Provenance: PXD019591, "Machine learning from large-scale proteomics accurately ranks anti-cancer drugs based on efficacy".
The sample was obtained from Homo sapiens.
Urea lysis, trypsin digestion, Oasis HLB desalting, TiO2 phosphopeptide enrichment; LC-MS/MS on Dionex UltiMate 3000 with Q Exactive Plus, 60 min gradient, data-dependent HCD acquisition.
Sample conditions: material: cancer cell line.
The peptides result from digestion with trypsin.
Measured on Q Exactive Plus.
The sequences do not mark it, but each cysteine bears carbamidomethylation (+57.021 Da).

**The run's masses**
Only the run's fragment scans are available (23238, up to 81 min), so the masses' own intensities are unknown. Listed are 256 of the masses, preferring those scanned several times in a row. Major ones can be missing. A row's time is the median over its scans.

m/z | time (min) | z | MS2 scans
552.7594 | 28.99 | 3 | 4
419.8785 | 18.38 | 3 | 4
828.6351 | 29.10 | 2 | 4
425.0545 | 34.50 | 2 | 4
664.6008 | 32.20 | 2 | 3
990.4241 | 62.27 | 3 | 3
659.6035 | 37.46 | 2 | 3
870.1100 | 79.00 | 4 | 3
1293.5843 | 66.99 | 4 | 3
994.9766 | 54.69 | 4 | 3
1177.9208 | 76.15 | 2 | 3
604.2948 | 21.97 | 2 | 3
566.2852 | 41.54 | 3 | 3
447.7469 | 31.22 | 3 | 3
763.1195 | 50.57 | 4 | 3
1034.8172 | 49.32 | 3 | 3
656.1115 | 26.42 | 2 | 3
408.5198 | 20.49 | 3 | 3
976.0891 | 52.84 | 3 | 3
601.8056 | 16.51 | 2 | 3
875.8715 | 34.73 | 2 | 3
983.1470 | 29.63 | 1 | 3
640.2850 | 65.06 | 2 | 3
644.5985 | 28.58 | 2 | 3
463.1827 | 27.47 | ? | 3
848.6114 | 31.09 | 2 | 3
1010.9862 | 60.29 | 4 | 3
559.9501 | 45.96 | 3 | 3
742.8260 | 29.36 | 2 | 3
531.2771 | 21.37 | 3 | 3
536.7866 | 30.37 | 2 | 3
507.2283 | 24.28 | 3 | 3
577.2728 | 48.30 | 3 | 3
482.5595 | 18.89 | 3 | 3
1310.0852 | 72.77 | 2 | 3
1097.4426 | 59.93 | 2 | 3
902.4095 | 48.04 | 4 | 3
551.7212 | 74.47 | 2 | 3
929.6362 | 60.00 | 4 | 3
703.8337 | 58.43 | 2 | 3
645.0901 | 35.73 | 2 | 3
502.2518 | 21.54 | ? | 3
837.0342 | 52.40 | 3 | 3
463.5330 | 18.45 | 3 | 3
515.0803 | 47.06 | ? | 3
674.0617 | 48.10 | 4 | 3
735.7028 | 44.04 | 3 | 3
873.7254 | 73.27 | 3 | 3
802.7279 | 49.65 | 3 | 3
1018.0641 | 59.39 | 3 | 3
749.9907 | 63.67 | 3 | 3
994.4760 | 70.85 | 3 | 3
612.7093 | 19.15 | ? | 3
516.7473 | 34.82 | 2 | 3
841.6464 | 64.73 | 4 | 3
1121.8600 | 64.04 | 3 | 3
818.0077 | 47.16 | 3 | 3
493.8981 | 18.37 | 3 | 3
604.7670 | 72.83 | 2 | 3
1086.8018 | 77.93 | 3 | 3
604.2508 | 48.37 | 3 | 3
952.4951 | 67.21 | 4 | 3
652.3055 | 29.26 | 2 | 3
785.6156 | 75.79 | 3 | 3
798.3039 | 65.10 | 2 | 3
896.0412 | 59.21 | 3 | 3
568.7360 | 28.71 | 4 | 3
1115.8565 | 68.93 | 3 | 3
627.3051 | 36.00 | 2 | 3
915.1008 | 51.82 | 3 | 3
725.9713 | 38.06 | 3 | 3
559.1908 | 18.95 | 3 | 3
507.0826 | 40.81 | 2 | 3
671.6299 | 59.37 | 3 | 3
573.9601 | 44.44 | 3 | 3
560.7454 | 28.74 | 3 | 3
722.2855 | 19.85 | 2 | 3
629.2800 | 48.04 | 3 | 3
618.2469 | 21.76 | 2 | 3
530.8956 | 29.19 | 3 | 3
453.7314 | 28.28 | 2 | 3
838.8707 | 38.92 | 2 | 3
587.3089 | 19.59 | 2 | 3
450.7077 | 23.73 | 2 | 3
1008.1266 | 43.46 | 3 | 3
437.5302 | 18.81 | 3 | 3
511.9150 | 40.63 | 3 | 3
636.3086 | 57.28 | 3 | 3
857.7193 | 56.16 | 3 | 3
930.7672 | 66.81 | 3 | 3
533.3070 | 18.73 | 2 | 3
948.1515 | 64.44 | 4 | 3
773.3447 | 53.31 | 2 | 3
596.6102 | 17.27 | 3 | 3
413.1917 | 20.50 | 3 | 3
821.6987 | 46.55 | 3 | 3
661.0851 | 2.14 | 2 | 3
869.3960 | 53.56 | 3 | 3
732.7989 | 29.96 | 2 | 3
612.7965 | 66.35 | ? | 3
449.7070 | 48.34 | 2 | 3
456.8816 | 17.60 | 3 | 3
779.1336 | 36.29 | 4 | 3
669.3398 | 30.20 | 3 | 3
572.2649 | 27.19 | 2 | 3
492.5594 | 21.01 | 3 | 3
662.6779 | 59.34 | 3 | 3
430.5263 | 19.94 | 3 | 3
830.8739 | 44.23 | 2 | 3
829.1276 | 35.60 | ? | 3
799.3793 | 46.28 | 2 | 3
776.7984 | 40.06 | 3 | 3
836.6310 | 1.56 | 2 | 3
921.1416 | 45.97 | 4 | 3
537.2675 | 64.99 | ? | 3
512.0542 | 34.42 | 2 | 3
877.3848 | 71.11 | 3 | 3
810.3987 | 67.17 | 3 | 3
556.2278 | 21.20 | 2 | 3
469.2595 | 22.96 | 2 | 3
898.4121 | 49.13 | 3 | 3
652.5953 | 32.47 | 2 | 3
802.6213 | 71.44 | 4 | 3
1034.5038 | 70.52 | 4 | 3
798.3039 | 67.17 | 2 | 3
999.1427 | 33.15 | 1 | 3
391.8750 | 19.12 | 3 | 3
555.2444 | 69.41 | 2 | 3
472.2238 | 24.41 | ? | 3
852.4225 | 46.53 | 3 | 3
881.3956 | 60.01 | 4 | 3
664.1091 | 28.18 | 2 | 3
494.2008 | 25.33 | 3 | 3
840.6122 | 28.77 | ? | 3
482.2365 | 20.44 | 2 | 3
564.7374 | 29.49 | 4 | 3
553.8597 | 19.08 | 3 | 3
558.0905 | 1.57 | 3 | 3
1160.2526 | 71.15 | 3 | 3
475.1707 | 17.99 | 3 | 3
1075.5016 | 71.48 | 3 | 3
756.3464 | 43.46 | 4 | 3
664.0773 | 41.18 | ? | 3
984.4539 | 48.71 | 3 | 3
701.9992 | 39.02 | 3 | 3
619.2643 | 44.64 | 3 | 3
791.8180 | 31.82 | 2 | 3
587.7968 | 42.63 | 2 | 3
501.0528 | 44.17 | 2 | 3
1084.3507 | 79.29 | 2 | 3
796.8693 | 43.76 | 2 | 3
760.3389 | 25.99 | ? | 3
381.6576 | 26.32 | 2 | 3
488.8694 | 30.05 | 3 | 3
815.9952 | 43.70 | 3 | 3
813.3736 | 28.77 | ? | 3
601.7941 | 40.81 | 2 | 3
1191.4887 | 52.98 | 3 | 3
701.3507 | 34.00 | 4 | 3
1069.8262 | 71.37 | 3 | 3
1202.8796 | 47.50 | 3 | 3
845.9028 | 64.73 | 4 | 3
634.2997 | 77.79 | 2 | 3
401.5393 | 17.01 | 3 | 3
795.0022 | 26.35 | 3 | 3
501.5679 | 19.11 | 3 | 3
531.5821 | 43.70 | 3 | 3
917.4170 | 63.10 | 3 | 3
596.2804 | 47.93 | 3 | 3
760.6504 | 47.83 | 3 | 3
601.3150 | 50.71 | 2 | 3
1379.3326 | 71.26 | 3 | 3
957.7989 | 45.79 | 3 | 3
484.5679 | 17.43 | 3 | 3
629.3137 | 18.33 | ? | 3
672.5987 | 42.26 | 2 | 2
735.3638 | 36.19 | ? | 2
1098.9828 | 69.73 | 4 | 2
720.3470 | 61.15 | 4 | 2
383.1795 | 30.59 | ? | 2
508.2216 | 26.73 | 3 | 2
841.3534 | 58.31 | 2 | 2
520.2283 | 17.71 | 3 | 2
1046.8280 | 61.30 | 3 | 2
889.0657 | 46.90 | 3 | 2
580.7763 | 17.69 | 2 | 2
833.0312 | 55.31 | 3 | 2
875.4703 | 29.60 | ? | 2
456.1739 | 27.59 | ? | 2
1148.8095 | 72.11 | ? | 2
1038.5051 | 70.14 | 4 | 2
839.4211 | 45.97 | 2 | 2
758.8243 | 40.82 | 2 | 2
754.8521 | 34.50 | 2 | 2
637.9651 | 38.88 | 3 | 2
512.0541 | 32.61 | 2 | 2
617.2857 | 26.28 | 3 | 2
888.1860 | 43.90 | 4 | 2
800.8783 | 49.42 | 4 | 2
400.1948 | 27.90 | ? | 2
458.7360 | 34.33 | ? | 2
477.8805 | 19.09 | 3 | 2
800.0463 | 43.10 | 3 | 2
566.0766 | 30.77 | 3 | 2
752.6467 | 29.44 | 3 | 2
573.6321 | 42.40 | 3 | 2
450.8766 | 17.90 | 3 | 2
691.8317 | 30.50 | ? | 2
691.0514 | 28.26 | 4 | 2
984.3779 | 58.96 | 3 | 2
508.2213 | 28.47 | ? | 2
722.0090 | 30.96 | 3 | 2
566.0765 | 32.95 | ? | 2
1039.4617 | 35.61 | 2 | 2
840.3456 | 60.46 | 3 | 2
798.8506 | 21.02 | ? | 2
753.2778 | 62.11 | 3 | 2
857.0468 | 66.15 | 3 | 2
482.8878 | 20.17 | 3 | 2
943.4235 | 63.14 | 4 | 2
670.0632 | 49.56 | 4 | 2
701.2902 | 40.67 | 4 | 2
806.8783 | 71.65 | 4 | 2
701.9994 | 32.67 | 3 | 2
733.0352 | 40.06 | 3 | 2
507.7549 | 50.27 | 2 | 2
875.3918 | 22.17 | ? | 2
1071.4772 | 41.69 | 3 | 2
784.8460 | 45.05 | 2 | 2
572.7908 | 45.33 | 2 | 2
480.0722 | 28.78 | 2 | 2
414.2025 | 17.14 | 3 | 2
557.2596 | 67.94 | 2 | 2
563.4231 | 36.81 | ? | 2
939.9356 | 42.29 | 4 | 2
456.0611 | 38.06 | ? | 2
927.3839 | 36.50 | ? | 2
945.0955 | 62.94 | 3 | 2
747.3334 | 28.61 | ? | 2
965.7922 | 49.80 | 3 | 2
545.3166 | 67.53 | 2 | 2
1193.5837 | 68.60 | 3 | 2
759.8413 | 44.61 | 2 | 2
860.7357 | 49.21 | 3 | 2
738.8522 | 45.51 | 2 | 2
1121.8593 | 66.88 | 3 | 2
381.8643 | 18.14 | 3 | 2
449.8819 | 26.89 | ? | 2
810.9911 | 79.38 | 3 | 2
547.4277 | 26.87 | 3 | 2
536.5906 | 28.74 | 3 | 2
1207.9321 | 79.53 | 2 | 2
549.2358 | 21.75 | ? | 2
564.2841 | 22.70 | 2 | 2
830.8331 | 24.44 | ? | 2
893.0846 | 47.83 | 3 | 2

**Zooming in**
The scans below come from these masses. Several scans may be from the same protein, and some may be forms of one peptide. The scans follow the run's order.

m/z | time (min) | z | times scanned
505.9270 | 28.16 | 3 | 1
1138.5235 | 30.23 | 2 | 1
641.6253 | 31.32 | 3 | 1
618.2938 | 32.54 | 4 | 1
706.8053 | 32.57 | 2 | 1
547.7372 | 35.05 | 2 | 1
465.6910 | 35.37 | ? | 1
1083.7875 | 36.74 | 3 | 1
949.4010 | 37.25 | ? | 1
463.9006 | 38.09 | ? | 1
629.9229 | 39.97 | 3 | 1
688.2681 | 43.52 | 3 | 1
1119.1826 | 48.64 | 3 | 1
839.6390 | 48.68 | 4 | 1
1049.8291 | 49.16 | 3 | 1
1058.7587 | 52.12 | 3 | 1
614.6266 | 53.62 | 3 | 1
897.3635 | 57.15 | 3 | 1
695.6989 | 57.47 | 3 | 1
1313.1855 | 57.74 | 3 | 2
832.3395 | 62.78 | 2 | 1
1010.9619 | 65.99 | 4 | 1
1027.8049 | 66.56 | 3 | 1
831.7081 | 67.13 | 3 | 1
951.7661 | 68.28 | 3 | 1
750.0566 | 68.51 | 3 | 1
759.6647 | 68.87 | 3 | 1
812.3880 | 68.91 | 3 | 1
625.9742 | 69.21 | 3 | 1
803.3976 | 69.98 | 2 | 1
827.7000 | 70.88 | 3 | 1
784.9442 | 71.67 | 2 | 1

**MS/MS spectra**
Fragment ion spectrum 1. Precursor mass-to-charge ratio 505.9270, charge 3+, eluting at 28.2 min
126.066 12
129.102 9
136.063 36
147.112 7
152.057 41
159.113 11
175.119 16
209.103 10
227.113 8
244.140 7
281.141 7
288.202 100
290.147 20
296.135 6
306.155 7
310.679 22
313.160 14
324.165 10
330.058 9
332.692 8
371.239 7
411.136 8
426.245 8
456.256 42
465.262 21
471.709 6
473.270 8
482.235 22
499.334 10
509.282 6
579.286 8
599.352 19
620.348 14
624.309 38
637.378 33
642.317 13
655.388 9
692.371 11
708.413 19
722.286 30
Potential peptides:
- SVHASPLASS[Phospho]PVRK [65%]
- SVHASPLAS[Phospho]SPVRK [30%]
Source protein: E3 SUMO-protein ligase RanBP2 (RANBP2, P49792) (or a close relative)
Peak identities, assuming the first:
482.235,b5
290.147,b6^2
159.113,a2
692.371,b7
324.165,b3
499.334,y4
655.388,y6-H3PO4
129.102,y1-H2O
473.270,prec-H3PO4^3
579.286,b6
306.155,b3-H2O
281.141,b6-H2O^2
147.112,y1

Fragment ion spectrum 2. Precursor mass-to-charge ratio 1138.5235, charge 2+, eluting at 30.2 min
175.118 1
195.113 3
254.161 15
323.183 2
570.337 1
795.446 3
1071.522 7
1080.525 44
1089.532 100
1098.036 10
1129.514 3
Potential peptides:
- RPSQEQSASASS[Phospho]GQPQAPLNR [45%]
- RPS[Phospho]QEQSASASSGQPQAPLNR [25%]
- RPSQEQSAS[Phospho]ASSGQPQAPLNR [5%]
- RPSQEQSASAS[Phospho]SGQPQAPLNR [5%]
Source protein: FK506-binding protein 15 (FKBP15, Q5T1M5)
Peak identities, assuming the first:
1089.532,prec-H3PO4^2
254.161,b2
795.446,y7
1129.514,b11
323.183,b3-H2O
175.118,y1
570.337,y5

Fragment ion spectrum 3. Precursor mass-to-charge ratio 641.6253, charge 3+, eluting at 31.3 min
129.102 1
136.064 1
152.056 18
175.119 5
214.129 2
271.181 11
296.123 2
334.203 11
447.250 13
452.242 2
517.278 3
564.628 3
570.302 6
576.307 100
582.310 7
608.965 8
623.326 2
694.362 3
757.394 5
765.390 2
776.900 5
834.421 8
Potential peptides:
- GRGPSPAAAS[Phospho]PEGS[Phospho]PLRR [90%]
Source protein: GEM-interacting protein (GMIP, Q9P107)
Peak identities:
447.250,y8-H3PO4^2
334.203,y6-H3PO4^2
271.181,y4^2
608.965,prec-H3PO4^3
834.421,b10-H3PO4
175.119,y1
694.362,b8
623.326,b7
214.129,b2

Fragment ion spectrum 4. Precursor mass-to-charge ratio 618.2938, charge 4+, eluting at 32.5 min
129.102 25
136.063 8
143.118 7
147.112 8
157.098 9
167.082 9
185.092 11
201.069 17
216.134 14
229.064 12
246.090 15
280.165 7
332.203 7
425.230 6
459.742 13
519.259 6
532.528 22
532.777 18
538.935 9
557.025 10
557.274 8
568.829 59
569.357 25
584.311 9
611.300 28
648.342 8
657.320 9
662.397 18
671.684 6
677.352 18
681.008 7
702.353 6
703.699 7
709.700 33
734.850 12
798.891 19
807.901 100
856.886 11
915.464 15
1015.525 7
Potential peptides:
- MNPSLSKPNIS[Phospho]PSHSRPPGGSDK [90%]
Source protein: Mediator of RNA polymerase II transcription subunit 1 (MED1, Q15648)
Peak identities:
807.901,y16-H3PO4^2
611.300,y12^2
129.102,y1-H2O
532.777,b10-H2O^2
246.090,b2
915.464,y18-H3PO4^2
229.064,b2-NH3
856.886,y16^2
557.025,y21^4
657.320,y7
557.274,y21^4 M+1
147.112,y1
1015.525,y20-H3PO4^2
702.353,y14-H3PO4^2
519.259,y10^2

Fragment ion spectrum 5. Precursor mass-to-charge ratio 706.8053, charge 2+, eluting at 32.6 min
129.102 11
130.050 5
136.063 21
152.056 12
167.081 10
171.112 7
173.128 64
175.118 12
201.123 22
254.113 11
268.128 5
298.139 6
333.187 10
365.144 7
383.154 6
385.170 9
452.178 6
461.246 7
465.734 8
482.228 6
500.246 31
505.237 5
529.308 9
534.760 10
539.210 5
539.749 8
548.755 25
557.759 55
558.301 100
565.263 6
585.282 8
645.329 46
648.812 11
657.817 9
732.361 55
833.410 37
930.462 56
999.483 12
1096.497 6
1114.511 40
Potential peptides:
- SLDS[Phospho]PTSSPGAGTR [99%]
Source protein: GEM-interacting protein (GMIP, Q9P107)
Peak identities:
558.301,y6
173.128,a2
930.462,y10
557.759,y12-H3PO4^2
732.361,y8
645.329,y7
1114.511,y12-H3PO4
833.410,y9
500.246,y11-H3PO4^2
201.123,b2
999.483,y11-H3PO4
175.118,y1
333.187,y3
657.817,prec-H3PO4^2
385.170,b4-H3PO4
465.734,y10^2
461.246,y5
298.139,b3-H2O
482.228,b5-H3PO4

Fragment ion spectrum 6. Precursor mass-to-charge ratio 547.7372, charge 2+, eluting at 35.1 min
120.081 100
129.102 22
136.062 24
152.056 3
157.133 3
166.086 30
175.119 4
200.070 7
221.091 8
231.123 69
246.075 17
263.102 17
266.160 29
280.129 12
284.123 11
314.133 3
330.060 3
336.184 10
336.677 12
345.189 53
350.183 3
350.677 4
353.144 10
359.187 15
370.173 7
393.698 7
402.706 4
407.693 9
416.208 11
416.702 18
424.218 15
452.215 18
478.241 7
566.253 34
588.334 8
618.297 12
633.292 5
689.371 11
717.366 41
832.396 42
Potential peptides:
- KHPDAS[Phospho]VNF [99%]
Source protein: High mobility group protein B1 (HMGB1, P09429)
Peak identities:
120.081,imm F
717.366,b7-H3PO4
166.086,y1
266.160,b2
263.102,y2-NH3
359.187,b7-H3PO4^2
618.297,b6-H3PO4
280.129,y2
416.208,b8-H3PO4^2
284.123,PDA internal
478.241,b4

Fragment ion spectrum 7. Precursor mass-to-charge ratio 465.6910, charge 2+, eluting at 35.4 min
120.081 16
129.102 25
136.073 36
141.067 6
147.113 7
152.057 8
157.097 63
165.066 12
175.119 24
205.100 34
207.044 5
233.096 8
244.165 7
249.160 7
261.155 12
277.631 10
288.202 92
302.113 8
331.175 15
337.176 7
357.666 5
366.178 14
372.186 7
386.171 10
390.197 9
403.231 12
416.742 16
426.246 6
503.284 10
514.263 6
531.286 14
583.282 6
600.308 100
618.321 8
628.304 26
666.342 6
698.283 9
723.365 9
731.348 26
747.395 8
Potential peptides:
- TMS[Phospho]QDLR [99%]
Source protein: Rho GTPase-activating protein 25 (ARHGAP25, P42331)
Peak identities:
600.308,y5-H3PO4
288.202,y2
205.100,a2
731.348,y6-H3PO4
175.119,y1
531.286,y4
366.178,y6-H3PO4^2
403.231,y3
698.283,y5
233.096,b2
302.113,b3-H3PO4
514.263,y4-NH3

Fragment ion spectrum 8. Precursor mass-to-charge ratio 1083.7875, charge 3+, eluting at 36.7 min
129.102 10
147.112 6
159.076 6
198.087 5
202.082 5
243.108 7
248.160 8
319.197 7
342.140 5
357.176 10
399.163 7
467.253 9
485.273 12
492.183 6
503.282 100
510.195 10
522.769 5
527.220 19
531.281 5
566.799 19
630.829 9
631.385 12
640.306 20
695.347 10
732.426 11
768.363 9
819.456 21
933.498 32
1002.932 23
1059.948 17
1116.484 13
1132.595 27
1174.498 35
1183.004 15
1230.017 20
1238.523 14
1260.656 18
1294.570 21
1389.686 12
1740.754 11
Potential peptides:
- GTGS[Phospho]GGQLQDLDCSSSDDEGAAQNSTKPSATK [75%]
- GT[Phospho]GSGGQLQDLDCSSSDDEGAAQNSTKPSATK [10%]
Source protein: Signal recognition particle receptor subunit alpha (SRPRA, P08240)
Peak identities, assuming the first:
503.282,y5
933.498,y9
1132.595,y11
819.456,y8
640.306,b8-H3PO4
566.799,y11^2
527.220,b7-H3PO4
1260.656,y13
1389.686,y14
485.273,y5-H2O
732.426,y7
129.102,y1-H2O
695.347,y14^2
357.176,LQD internal
768.363,b9-H3PO4
630.829,y13^2
467.253,y9^2
248.160,y2
399.163,b6-H3PO4
243.108,QN internal
319.197,y3
159.076,b2
147.112,y1
198.087,b3-H2O
342.140,b5-H3PO4
531.281,y10^2
202.082,NS internal
522.769,y10-NH3^2

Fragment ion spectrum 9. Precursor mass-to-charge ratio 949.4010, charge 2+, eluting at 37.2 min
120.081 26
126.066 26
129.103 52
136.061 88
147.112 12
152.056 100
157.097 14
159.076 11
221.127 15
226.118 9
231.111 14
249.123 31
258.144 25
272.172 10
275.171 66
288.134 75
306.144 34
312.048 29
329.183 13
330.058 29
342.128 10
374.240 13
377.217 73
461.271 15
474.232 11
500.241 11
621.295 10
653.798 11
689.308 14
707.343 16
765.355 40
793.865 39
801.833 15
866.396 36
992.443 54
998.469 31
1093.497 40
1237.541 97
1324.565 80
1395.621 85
Potential peptides:
- FTGVASGSTGS[Phospho]TGSCSVGAK [90%]
Source protein: Serine/threonine-protein kinase tousled-like 1 (TLK1, Q9UKI8)
Peak identities:
1237.541,y14-H3PO4
1395.621,y16-H3PO4
288.134,b3-H2O
275.171,y3
992.443,y11-H3PO4
129.103,y1-H2O
765.355,y8
1093.497,y12-H3PO4
866.396,y9
306.144,b3
249.123,b2
120.081,imm F
258.144,y3-NH3
221.127,a2
461.271,y5
157.097,GV internal
231.111,b2-H2O
329.183,TGVA internal
374.240,y4
147.112,y1
159.076,TG internal

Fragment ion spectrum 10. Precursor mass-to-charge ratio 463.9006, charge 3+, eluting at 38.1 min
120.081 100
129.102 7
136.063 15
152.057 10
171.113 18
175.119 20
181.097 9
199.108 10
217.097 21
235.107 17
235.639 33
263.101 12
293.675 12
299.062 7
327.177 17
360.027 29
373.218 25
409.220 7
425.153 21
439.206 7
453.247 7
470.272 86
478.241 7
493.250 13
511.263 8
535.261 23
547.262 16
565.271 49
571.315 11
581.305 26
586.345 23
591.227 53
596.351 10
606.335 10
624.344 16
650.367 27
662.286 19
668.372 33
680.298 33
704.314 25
Potential peptides:
- SRT[Phospho]PSLPTPPTR [60%]
- S[Phospho]RTPSLPTPPTR [35%]
Source protein: Microtubule-associated protein tau (MAPT, P10636)
Peak identities, assuming the first:
470.272,y4
591.227,b5-H2O
565.271,y10-NH3^2
235.639,y4^2
668.372,y6
650.367,y6-H2O
704.314,b6-H2O
373.218,y3
425.153,b3
175.119,y1
171.113,PT-CO internal
327.177,b3-H3PO4
624.344,b6-H3PO4
571.315,y5
199.108,PT internal
181.097,PT-H2O internal
511.263,b5-H3PO4
453.247,y4-NH3

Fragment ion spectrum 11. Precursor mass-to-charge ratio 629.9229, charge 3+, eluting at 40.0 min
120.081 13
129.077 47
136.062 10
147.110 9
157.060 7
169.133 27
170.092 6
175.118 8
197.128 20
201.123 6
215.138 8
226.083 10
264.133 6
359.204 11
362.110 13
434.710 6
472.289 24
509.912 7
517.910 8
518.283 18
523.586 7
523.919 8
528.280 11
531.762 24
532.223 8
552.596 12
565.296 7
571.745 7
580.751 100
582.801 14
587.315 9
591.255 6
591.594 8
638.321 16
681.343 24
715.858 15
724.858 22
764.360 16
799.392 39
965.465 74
Potential peptides:
- S[Phospho]SSSS[Phospho]QESLNRPFSSK [50%]
- SS[Phospho]SSS[Phospho]QESLNRPFSSK [25%]
- SSS[Phospho]SS[Phospho]QESLNRPFSSK [5%]
Source protein: CLIP-associating protein 2 (CLASP2, O75122), if the peptide is right
Peak identities, assuming the first:
681.343,y12-H3PO4^2
724.858,y13-H3PO4^2
518.283,y9^2
638.321,y11-NH3^2
582.801,y10^2
120.081,imm F
147.110,y1
565.296,y5
157.060,b2-H3PO4

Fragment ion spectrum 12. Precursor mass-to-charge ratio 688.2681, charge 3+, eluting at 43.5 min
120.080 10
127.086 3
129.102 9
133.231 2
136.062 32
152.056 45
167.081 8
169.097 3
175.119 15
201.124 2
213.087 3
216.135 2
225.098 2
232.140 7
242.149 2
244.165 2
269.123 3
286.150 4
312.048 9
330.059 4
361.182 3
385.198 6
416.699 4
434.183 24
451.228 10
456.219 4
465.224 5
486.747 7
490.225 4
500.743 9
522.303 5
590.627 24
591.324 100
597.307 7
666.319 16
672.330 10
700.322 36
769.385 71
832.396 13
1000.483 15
Potential peptides:
- ERVPDS[Phospho]PS[Phospho]PAPS[Phospho]LEEGR [95%]
Source protein: Dachshund homolog 1 (DACH1, Q9UI36)
Peak identities:
769.385,y7-H3PO4
434.183,y7^2
666.319,b6-H3PO4
175.119,y1
672.330,y6-H3PO4
232.140,y2
385.198,y7-H3PO4^2
490.225,y4
286.150,b2
361.182,y3
269.123,b2-NH3

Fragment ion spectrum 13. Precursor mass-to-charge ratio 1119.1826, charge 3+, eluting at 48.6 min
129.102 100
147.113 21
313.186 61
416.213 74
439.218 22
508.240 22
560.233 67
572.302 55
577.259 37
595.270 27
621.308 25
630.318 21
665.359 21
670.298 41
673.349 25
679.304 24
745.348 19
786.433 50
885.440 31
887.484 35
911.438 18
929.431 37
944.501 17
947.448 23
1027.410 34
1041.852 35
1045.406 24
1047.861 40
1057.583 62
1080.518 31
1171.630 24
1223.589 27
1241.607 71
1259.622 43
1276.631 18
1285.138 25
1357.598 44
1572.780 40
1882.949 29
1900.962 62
Potential peptides:
- KATDGVTLTGINQTGDQSLPSKPSS[Phospho]VSS[Phospho]YEK [40%]
- KATDGVTLTGINQTGDQSLPSKPS[Phospho]SVSS[Phospho]YEK [35%]
- KATDGVTLTGINQTGDQSLPS[Phospho]KPSSVSS[Phospho]YEK [10%]
Source protein: Isoform 2 of Protein kinase C and casein kinase substrate in neurons protein 2 (PACSIN2, Q9UNF0-2)
Peak identities, assuming the first:
129.102,y1-H2O
416.213,b4
1900.962,b19
1057.583,b11
313.186,PSK internal
572.302,b6
786.433,b8
1357.598,y12-H3PO4
1572.780,b16
887.484,b9
885.440,b18-H2O^2
1882.949,b19-H2O
595.270,y5-H3PO4
673.349,b7
679.304,y12-H3PO4^2
1171.630,b12
508.240,y4-H3PO4
439.218,y3
147.113,y1
944.501,b10

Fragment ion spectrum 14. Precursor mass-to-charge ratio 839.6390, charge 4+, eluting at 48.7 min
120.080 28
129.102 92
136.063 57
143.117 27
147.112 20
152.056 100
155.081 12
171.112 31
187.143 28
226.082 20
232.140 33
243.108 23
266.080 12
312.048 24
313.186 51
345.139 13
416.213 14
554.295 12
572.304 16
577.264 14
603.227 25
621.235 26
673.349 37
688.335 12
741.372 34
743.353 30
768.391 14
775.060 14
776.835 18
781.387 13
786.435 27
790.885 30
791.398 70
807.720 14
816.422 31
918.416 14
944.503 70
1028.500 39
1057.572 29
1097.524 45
Potential peptides:
- KATDGVTLTGINQTGDQSLPS[Phospho]KPSSVS[Phospho]SYEK [10%]
- KATDGVTLTGINQTGDQS[Phospho]LPSKPSSVS[Phospho]SYEK [10%]
- KATDGVTLTGINQTGDQSLPS[Phospho]KPSSVSS[Phospho]YEK [10%]
- KATDGVTLTGINQTGDQSLPSKPSS[Phospho]VSS[Phospho]YEK [5%]
Source protein: Isoform 2 of Protein kinase C and casein kinase substrate in neurons protein 2 (PACSIN2, Q9UNF0-2), if the peptide is right
Peak identities, assuming the first:
129.102,y1-H2O
944.503,b10
673.349,b7
786.435,b8
147.112,y1
572.304,b6
416.213,b4
554.295,b6-H2O

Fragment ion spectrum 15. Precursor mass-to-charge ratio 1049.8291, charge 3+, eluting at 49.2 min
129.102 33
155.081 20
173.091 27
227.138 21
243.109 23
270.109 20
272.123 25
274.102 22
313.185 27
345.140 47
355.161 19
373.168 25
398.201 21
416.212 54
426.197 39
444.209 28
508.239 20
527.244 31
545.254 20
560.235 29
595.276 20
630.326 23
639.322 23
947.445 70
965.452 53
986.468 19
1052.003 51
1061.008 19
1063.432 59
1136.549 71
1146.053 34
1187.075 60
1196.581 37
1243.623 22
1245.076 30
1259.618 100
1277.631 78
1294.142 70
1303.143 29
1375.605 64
Potential peptides:
- ATDGVTLTGINQTGDQSLPSKPSSVSS[Phospho]YEK [80%]
- ATDGVTLTGINQTGDQSLPSKPSSVS[Phospho]SYEK [10%]
Source protein: Isoform 2 of Protein kinase C and casein kinase substrate in neurons protein 2 (PACSIN2, Q9UNF0-2)
Peak identities, assuming the first:
1277.631,y12-H3PO4
1375.605,y12
1063.432,y9
416.212,a5
965.452,y9-H3PO4
345.140,b4
426.197,b5-H2O
1196.581,y23-H3PO4^2
1146.053,y22-H3PO4^2
129.102,y1-H2O
527.244,b6-H2O
444.209,b5
173.091,b2
313.185,PSK internal
272.123,DGV internal
373.168,TDGV internal
243.109,NQ internal
639.322,y12-H3PO4^2
274.102,TDG internal
595.276,y5-H3PO4
155.081,b2-H2O
545.254,b6
270.109,b3-H2O
508.239,y4-H3PO4
1061.008,y20-H3PO4^2

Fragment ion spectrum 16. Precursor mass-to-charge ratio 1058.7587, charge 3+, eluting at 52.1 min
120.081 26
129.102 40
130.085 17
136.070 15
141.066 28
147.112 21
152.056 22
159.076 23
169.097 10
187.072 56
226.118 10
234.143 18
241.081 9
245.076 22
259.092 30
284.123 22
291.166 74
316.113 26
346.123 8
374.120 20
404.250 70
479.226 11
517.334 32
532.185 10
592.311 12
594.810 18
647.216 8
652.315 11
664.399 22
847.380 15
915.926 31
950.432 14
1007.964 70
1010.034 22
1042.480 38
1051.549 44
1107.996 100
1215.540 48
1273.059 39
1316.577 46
Potential peptides:
- ADEESDSQMS[Phospho]PSHSSTDDHSNWFIIGSK [98%]
Source protein: Transcription factor SPT20 homolog (SUPT20H, Q8NEM7)
Peak identities:
1107.996,y20-H3PO4^2
291.166,y3
1007.964,y18^2
404.250,y4
187.072,b2
1215.540,y22-H3PO4^2
1316.577,y24-H3PO4^2
1051.549,y9
129.102,y1-H2O
1273.059,y23-H3PO4^2
1042.480,y19-H3PO4^2
517.334,y5
915.926,y16^2
259.092,EE internal
120.081,imm F
316.113,b3
159.076,a2
664.399,y6
245.076,DE internal
147.112,y1
374.120,DEE internal
594.810,y10^2
234.143,y2
130.085,y1-NH3
847.380,y15^2
950.432,y17-H2O^2
652.315,y11^2
532.185,b5
241.081,EE-H2O internal
346.123,EES internal
647.216,b6

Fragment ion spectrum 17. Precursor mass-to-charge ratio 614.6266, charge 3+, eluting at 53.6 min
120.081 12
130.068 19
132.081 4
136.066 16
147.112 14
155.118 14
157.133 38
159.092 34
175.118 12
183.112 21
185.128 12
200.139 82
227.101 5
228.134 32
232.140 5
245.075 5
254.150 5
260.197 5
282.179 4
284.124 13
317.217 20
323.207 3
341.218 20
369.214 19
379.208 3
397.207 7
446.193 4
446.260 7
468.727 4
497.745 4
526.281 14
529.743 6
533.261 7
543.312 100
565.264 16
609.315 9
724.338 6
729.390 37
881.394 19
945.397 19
Potential peptides:
- NLIDEDGNNQWPEGLK [99%]
Source protein: Importin-5 (IPO5, O00410)
Peak identities:
543.312,y5
200.139,a2
729.390,y6
159.092,imm W
228.134,b2
317.217,y3
341.218,b3
147.112,y1
526.281,y5-NH3
284.124,PEG internal
397.207,PEGL internal
446.260,y4
227.101,PE internal
245.075,DE internal
260.197,y2
323.207,b3-H2O

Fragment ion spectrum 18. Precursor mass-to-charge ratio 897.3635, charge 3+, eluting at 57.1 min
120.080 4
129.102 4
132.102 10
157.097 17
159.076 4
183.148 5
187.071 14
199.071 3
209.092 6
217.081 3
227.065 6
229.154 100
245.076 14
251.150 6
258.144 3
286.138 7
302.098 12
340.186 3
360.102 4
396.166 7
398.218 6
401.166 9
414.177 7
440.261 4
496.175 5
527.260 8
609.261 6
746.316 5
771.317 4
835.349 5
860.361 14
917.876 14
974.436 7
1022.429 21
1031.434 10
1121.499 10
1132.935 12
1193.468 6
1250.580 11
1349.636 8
Potential peptides:
- VGEDEDGS[Phospho]DEEVVHNEDIHFEPI [90%]
Source protein: E3 SUMO-protein ligase RanBP2 (RANBP2, P49792)
Peak identities:
229.154,y2
157.097,b2
245.076,ED internal
187.071,GE internal
302.098,GED internal
1250.580,y10
132.102,y1
401.166,b4
1349.636,y11
527.260,IHFE internal
286.138,b3
974.436,y17-H3PO4^2
396.166,HFE-H2O internal
414.177,HFE internal
251.150,IH internal
227.065,ED-H2O internal
398.218,IHF internal
496.175,HNED internal
159.076,GE-CO internal
360.102,DED internal
129.102,a2
120.080,imm F
340.186,y3-H2O
217.081,ED-CO internal
258.144,a3

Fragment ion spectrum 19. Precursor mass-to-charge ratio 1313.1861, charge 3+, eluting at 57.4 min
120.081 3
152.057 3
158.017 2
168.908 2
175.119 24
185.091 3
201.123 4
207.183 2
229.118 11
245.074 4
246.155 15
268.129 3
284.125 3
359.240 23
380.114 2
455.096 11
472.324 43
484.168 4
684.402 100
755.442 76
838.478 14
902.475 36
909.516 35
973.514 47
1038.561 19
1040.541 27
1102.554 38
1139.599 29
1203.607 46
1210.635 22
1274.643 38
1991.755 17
Potential peptides:
- IDEPST[Phospho]PYHSMMGDDEDACSDTEATEAM[Oxidation]APDILAR [30%]
- IDEPSTPYHSMMGDDEDACS[Phospho]DTEATEAM[Oxidation]APDILAR [20%]
- IDEPS[Phospho]TPYHSMMGDDEDACSDTEATEAM[Oxidation]APDILAR [20%]
- IDEPSTPYHS[Phospho]MMGDDEDACSDTEATEAM[Oxidation]APDILAR [10%]
Source protein: Protein phosphatase inhibitor 2 (PPP1R2, P41236)
Peak identities, assuming the first:
684.402,y6
755.442,y7
973.514,y9
1203.607,y11
472.324,y4
1102.554,y10
1274.643,y12
902.475,y8
909.516,y9-CH4SO
1139.599,y11-CH4SO
175.119,y1
359.240,y3
1210.635,y12-CH4SO
1038.561,y10-CH4SO
246.155,y2
838.478,y8-CH4SO
229.118,b2
245.074,DE internal
201.123,a2
284.125,APD internal
185.091,PS internal

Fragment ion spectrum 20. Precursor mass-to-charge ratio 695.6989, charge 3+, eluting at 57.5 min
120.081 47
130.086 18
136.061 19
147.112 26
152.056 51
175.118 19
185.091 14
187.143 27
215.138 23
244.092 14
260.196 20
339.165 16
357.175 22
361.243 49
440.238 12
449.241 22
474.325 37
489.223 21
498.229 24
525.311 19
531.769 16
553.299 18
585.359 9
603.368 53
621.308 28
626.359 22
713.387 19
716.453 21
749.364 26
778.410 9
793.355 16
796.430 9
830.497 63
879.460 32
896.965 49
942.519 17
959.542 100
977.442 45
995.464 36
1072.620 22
Potential peptides:
- VSRLS[Phospho]TSTTIENIEITIK [45%]
- VS[Phospho]RLSTSTTIENIEITIK [40%]
- VSRLSTS[Phospho]TTIENIEITIK [5%]
- VSRLST[Phospho]STTIENIEITIK [5%]
Source protein: Gamma-adducin (ADD3, Q9UEY8)
Peak identities, assuming the first:
959.542,y8
830.497,y7
603.368,y5
361.243,y3
474.325,y4
187.143,TI-CO internal
147.112,y1
498.229,b9-H2O^2
215.138,TI internal
626.359,b6-H3PO4
357.175,IEN internal
1072.620,y9
716.453,y6
260.196,y2
525.311,b5-H3PO4
713.387,b7-H3PO4
130.086,y1-NH3
793.355,b7-H2O
339.165,IEN-H2O internal
244.092,EN internal
585.359,y5-H2O

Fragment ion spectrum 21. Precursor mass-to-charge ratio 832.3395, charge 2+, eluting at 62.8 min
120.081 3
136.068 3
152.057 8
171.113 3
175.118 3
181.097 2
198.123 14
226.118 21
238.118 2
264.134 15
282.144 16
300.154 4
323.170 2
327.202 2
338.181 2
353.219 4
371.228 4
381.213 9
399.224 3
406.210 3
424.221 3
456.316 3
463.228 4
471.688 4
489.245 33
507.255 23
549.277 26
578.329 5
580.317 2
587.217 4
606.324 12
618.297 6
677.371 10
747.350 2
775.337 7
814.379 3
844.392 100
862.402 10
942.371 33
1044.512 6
Potential peptides: unidentified

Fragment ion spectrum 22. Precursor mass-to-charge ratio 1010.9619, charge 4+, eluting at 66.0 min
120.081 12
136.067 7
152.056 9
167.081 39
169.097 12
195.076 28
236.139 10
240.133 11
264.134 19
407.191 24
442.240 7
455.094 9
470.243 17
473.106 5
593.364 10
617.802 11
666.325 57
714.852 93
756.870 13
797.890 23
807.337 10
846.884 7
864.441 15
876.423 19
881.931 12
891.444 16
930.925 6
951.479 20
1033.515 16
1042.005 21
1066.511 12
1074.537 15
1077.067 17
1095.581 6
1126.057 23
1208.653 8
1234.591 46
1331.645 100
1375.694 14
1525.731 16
Potential peptides:
- SLS[Phospho]PILPGRHS[Phospho]PAPPPDPGFPAPS[Phospho]PPPADSPSEGFSLK [65%]
- S[Phospho]LSPILPGRHS[Phospho]PAPPPDPGFPAPS[Phospho]PPPADSPSEGFSLK [10%]
Source protein: Rho guanine nucleotide exchange factor 18 (ARHGEF18, Q6ZSZ5), if the peptide is right
Peak identities, assuming the first:
1331.645,y13
714.852,y14^2
666.325,y13^2
1234.591,y12
407.191,PPPD internal
797.890,y16-H3PO4^2
1126.057,b22-H3PO4^2
1042.005,b20-H3PO4^2
951.479,y9
470.243,PGFPA internal
891.444,b17-H3PO4^2
864.441,y8
1375.694,b13-H3PO4
120.081,imm F
169.097,PA internal
1066.511,y10
881.931,y18-H3PO4^2
617.802,y12^2
593.364,b6-H3PO4
846.884,y16^2
930.925,y18^2

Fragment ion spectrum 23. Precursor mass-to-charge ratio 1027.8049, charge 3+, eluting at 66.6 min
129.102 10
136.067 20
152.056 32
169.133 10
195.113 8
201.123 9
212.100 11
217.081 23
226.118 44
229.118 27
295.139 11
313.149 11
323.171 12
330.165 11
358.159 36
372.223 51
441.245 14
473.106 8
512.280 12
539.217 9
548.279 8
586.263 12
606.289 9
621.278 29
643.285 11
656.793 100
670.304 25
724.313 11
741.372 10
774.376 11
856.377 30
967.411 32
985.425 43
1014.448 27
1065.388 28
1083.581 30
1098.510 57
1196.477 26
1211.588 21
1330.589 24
Potential peptides: unknown

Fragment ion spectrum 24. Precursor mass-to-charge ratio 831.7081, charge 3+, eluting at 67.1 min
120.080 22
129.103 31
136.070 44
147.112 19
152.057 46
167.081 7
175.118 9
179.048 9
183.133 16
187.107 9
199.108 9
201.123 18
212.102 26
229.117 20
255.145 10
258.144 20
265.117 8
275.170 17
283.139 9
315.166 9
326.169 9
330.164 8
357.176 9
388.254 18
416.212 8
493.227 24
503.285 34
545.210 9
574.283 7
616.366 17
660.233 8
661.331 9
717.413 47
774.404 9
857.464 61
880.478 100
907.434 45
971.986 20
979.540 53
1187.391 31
Potential peptides:
- NSITDS[Phospho]QMDDVEVVYTIDIQK [90%]
- NSIT[Phospho]DSQMDDVEVVYTIDIQK [10%]
Source protein: BRCA1-A complex subunit Abraxas 1 (ABRAXAS1, Q6UWZ7)
Peak identities, assuming the first:
880.478,y7
979.540,y8
717.413,y6
503.285,y4
129.103,y1-H2O
1187.391,b10
493.227,YTID internal
229.117,VE internal
258.144,y2-NH3
147.112,y1
201.123,SI internal
388.254,y3
275.170,y2
616.366,y5
315.166,b3
357.176,DIQ internal
265.117,YT internal
330.164,ITD internal
416.212,b4

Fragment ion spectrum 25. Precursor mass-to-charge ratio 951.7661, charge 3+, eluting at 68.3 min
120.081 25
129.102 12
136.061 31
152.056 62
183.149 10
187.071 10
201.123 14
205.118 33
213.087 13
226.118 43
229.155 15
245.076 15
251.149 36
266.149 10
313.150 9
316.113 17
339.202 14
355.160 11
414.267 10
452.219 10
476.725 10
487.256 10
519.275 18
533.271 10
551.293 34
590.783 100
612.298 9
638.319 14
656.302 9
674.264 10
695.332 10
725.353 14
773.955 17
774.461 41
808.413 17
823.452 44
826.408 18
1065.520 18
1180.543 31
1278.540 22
Potential peptides:
- HLSNVSSTGS[Phospho]IDMVDSPQLATLADEVS [85%]
Source protein: Microtubule-associated protein tau (MAPT, P10636)
Peak identities:
590.783,b12-H3PO4^2
226.118,PQ internal
251.149,b2
551.293,b5
205.118,y2
1180.543,b12-H3PO4
1278.540,b12
826.408,b8
1065.520,b11-H3PO4
316.113,ADE internal
245.076,DE internal
339.202,PQL internal
638.319,b6
201.123,LS internal
725.353,b7
533.271,b11-H3PO4^2
452.219,b4
187.071,AD internal
476.725,b10-H3PO4^2
656.302,b13-H3PO4^2
313.150,SPQ internal

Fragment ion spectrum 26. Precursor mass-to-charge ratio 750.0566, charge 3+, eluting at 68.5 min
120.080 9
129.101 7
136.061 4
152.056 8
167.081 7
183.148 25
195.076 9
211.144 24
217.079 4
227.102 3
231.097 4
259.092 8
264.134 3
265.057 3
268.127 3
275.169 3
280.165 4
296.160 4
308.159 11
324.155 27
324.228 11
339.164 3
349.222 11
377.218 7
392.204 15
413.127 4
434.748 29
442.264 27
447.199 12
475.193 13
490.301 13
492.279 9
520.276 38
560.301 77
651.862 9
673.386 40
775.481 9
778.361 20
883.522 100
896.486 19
Potential peptides:
- EEPPEPVPS[Phospho]PIIPILPSTAGK [90%]
Source protein: Histone-lysine N-methyltransferase 2C (KMT2C, Q8NEZ4)
Peak identities:
883.522,y9
560.301,y6
673.386,y7
520.276,PPEPV internal
442.264,y9^2
324.155,EPP internal
183.148,PI-CO internal
211.144,PI internal
778.361,b7
475.193,PS[Phospho]PI internal
324.228,PII internal
259.092,b2
129.101,y1-H2O
231.097,a2
265.057,PS[Phospho] internal
227.102,EP internal
275.169,y3

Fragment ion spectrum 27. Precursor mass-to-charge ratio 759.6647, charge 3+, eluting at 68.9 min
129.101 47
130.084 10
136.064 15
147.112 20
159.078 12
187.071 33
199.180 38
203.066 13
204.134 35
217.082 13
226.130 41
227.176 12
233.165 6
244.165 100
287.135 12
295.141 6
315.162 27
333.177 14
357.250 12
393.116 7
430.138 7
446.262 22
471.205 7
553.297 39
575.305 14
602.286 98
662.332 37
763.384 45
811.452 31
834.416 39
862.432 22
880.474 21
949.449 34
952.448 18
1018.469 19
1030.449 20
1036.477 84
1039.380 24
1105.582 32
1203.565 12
Potential peptides:
- IISENS[Phospho]MDSAISDATSELEGK [45%]
- IIS[Phospho]ENSMDSAISDATSELEGK [35%]
- IISENSMDS[Phospho]AISDATSELEGK [15%]
Source protein: Histone-lysine N-methyltransferase SETD2 (SETD2, Q9BYW2)
Peak identities, assuming the first:
602.286,y12-NH3^2
1036.477,y10
129.101,y1-H2O
763.384,y7
834.416,y8
199.180,a2
662.332,y6
204.134,y2
949.449,y9
187.071,DA internal
315.162,y3-H2O
1039.380,b9-H2O
446.262,y4
1030.449,b10-H3PO4
147.112,y1
1018.469,y10-H2O
575.305,y5
333.177,y3
217.082,SE internal
203.066,DS internal
227.176,b2
159.078,SA internal
1203.565,y12-NH3
130.084,y1-NH3

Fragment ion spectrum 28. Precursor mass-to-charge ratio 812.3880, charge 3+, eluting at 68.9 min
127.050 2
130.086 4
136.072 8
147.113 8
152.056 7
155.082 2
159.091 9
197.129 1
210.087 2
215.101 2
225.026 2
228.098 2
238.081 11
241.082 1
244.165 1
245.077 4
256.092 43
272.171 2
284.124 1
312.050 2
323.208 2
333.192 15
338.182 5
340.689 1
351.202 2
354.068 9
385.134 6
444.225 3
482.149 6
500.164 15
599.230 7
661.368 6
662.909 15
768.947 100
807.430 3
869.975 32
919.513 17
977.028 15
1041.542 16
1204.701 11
Potential peptides:
- S[Phospho]GEEDVSDPDALRPLLSLQWK [99%]
Source protein: Lysine-specific demethylase 4B (KDM4B, O94953)
Peak identities:
768.947,y13^2
256.092,b3-H3PO4
869.975,y15^2
919.513,y16^2
1041.542,y18^2
977.028,y17^2
333.192,y2
662.909,y11^2
500.164,b5-H3PO4
159.091,imm W
354.068,b3
147.113,y1
599.230,b6-H3PO4
385.134,b4-H3PO4
661.368,y5
245.077,ED internal
130.086,y1-NH3
444.225,y3-NH3
225.026,b2
127.050,b2-H3PO4
215.101,DV internal
284.124,PDA internal

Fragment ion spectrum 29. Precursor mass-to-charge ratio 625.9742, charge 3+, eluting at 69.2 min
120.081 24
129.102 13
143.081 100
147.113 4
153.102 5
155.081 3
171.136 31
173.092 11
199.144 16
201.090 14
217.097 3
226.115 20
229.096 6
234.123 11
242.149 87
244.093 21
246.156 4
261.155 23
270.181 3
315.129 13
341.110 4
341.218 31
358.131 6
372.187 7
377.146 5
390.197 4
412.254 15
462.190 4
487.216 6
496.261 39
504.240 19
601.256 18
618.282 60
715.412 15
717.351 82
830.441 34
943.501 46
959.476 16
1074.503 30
Potential peptides:
- [Carbamyl]-VVVAENFDEIVNNENK [90%]
Source protein: Protein disulfide-isomerase A3 (PDIA3, P30101)
Peak identities:
143.081,b1
242.149,b2
717.351,y6
618.282,y5
830.441,y7
341.218,b3
1074.503,y9
120.081,imm F
261.155,y2
244.093,EN internal
504.240,y4
601.256,y5-NH3
959.476,y8
199.144,VV internal
412.254,b4
129.102,y1-H2O
315.129,AEN internal
372.187,y3-H2O
487.216,y4-NH3
377.146,NFD internal
390.197,y3
147.113,y1
270.181,VVA internal

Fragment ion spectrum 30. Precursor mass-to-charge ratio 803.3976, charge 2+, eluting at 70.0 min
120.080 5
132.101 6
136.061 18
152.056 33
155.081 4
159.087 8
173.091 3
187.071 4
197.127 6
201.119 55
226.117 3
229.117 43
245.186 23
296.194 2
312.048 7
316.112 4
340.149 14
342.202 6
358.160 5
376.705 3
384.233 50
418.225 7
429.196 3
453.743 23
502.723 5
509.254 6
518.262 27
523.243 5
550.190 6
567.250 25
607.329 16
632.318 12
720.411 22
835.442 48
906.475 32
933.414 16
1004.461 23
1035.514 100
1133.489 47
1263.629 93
Potential peptides:
- GGLRPGS[Phospho]LDAEIDLL [99%]
Source protein: Thyroid receptor-interacting protein 6 (TRIP6, Q15654)
Peak identities:
1035.514,b11-H3PO4
1263.629,b13-H3PO4
384.233,b4
835.442,b9-H3PO4
1133.489,b11
229.117,LD internal
906.475,b10-H3PO4
518.262,b11-H3PO4^2
567.250,b11^2
1004.461,b10
245.186,y2
453.743,b10-H3PO4^2
720.411,b8-H3PO4
607.329,b7-H3PO4
933.414,b9
340.149,EID-H2O internal
632.318,b13-H3PO4^2
418.225,b9-H3PO4^2
342.202,y3-H2O
550.190,PGS[Phospho]LD internal
132.101,y1
358.160,EID internal
502.723,b10^2
316.112,DAE internal
155.081,PG internal
187.071,DA internal
429.196,LDAE internal

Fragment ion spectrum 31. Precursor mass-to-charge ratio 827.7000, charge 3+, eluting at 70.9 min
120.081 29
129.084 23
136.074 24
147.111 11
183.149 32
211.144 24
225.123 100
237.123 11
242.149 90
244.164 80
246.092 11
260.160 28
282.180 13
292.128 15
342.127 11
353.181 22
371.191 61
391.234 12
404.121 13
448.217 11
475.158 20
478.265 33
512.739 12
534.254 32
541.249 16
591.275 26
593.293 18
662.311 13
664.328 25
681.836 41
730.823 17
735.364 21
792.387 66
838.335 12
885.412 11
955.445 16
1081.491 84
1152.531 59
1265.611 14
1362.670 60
Potential peptides:
- [Acetyl]-SLQYGAEETPLAGS[Phospho]YGAADSFPK [99%]
Source protein: Ras-related GTP-binding protein C (RRAGC, Q9HB90)
Peak identities:
225.123,b2-H2O
242.149,LQ internal
1081.491,y11-H3PO4
244.164,y2
792.387,y8
371.191,b3
1362.670,y14-H3PO4
1152.531,y12-H3PO4
681.836,y14-H3PO4^2
478.265,y4
183.149,PL-CO internal
534.254,b4
120.081,imm F
591.275,b5
664.328,y6
136.074,imm Y
211.144,PL internal
353.181,b3-H2O
735.364,y7
593.293,y5
730.823,y14^2
541.249,y11-H3PO4^2
955.445,y9
292.128,QY internal
1265.611,y13-H3PO4
282.180,PLA internal
662.311,b6
512.739,y10-H3PO4^2
391.234,y3
147.111,y1

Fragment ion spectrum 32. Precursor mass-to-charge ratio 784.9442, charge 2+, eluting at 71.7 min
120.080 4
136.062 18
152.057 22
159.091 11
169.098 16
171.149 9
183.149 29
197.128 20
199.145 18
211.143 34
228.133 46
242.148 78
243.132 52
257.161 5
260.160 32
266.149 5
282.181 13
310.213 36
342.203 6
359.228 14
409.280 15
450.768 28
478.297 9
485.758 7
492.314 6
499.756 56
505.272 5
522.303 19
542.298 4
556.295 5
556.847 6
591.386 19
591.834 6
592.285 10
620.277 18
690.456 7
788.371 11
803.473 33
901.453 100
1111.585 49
Potential peptides:
- KQS[Phospho]PVPALPIVVQL [99%]
Source protein: E3 ubiquitin-protein ligase HERC2 (HERC2, O95714)
Peak identities:
901.453,b8
242.148,y2-H2O
499.756,b9^2
243.132,y2-NH3
1111.585,b10
228.133,VQ internal
310.213,PIV internal
211.143,LP internal
803.473,b8-H3PO4
260.160,y2
183.149,LP-CO internal
450.768,b9-H3PO4^2
197.128,PV internal
591.386,PALPIV internal
522.303,b5-H3PO4
199.145,VV internal
620.277,b5
169.098,PA internal
409.280,PIVV internal
359.228,y3
282.181,PAL internal
788.371,b7
592.285,a5
171.149,VV-CO internal
492.314,PALPI internal
556.847,b11-H3PO4^2
342.203,y3-NH3
556.295,b10^2
257.161,b2

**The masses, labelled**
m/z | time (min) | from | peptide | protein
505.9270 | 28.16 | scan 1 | SVHASPLASS[Phospho]PVRK (site uncertain) | RANBP2 (or a close relative)
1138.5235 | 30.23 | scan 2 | RPSQEQSASASS[Phospho]GQPQAPLNR (site uncertain) | FKBP15
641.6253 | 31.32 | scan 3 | GRGPSPAAAS[Phospho]PEGS[Phospho]PLRR | GMIP
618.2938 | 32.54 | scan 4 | MNPSLSKPNIS[Phospho]PSHSRPPGGSDK | MED1
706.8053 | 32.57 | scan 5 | SLDS[Phospho]PTSSPGAGTR | GMIP
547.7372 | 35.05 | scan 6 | KHPDAS[Phospho]VNF | HMGB1
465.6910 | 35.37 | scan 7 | TMS[Phospho]QDLR | ARHGAP25
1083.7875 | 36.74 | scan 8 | GTGS[Phospho]GGQLQDLDCSSSDDEGAAQNSTKPSATK (site uncertain) | SRPRA
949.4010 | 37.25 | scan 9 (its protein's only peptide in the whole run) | FTGVASGSTGS[Phospho]TGSCSVGAK | TLK1 (rests on one peptide)
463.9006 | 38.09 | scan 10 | SRT[Phospho]PSLPTPPTR (site uncertain) | MAPT
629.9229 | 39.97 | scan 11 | S[Phospho]SSSS[Phospho]QESLNRPFSSK (only a guess) | CLASP2, if the peptide is right
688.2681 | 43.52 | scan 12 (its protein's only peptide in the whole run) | ERVPDS[Phospho]PS[Phospho]PAPS[Phospho]LEEGR | DACH1 (rests on one peptide)
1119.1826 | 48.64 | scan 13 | KATDGVTLTGINQTGDQSLPSKPSS[Phospho]VSS[Phospho]YEK (site uncertain) | PACSIN2
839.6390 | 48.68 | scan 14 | KATDGVTLTGINQTGDQSLPS[Phospho]KPSSVS[Phospho]SYEK (only a guess) | PACSIN2, if the peptide is right
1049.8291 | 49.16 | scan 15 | ATDGVTLTGINQTGDQSLPSKPSSVSS[Phospho]YEK (site uncertain) | PACSIN2
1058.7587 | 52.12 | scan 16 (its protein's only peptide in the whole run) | ADEESDSQMS[Phospho]PSHSSTDDHSNWFIIGSK | SUPT20H (rests on one peptide)
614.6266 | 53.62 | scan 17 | NLIDEDGNNQWPEGLK | IPO5
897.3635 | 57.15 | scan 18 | VGEDEDGS[Phospho]DEEVVHNEDIHFEPI | RANBP2
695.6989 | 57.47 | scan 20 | VSRLS[Phospho]TSTTIENIEITIK (site uncertain) | ADD3
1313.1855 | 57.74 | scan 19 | IDEPST[Phospho]PYHSMMGDDEDACSDTEATEAM[Oxidation]APDILAR (site uncertain) | PPP1R2
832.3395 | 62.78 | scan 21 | unassigned | -
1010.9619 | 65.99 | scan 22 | SLS[Phospho]PILPGRHS[Phospho]PAPPPDPGFPAPS[Phospho]PPPADSPSEGFSLK (uncertain) | ARHGEF18, if the peptide is right
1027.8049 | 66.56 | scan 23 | unassigned | -
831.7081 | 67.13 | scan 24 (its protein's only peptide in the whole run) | NSITDS[Phospho]QMDDVEVVYTIDIQK (site uncertain) | ABRAXAS1 (rests on one peptide)
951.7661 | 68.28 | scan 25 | HLSNVSSTGS[Phospho]IDMVDSPQLATLADEVS | MAPT
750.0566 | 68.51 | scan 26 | EEPPEPVPS[Phospho]PIIPILPSTAGK | KMT2C
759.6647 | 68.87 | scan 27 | IISENS[Phospho]MDSAISDATSELEGK (site uncertain) | SETD2
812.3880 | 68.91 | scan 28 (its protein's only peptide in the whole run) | S[Phospho]GEEDVSDPDALRPLLSLQWK | KDM4B (rests on one peptide)
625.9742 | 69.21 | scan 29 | [Carbamyl]-VVVAENFDEIVNNENK | PDIA3
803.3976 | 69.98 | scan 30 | GGLRPGS[Phospho]LDAEIDLL | TRIP6
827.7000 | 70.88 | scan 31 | [Acetyl]-SLQYGAEETPLAGS[Phospho]YGAADSFPK | RRAGC
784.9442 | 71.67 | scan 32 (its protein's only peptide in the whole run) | KQS[Phospho]PVPALPIVVQL | HERC2 (rests on one peptide)

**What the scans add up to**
- Scans 1 and 18: 2 peptides of E3 SUMO-protein ligase RanBP2 (RANBP2, P49792). These scans cover residues 2242-2255 and 2893-2915 of its 3224 residues. 1 of the peptides could also come from a close relative.
- Scans 3 and 5: 2 peptides of GEM-interacting protein (GMIP, Q9P107). These scans cover residues 434-447 and 910-927 of its 970 residues.
- Scans 10 and 25: 2 peptides of Microtubule-associated protein tau (MAPT, P10636). These scans cover residues 527-538 and 724-750 of its 758 residues.
- Scans 13 and 15: 2 peptides of Isoform 2 of Protein kinase C and casein kinase substrate in neurons protein 2 (PACSIN2, Q9UNF0-2). These scans cover residues 319-349 of its 445 residues. Scan 14 may belong here too.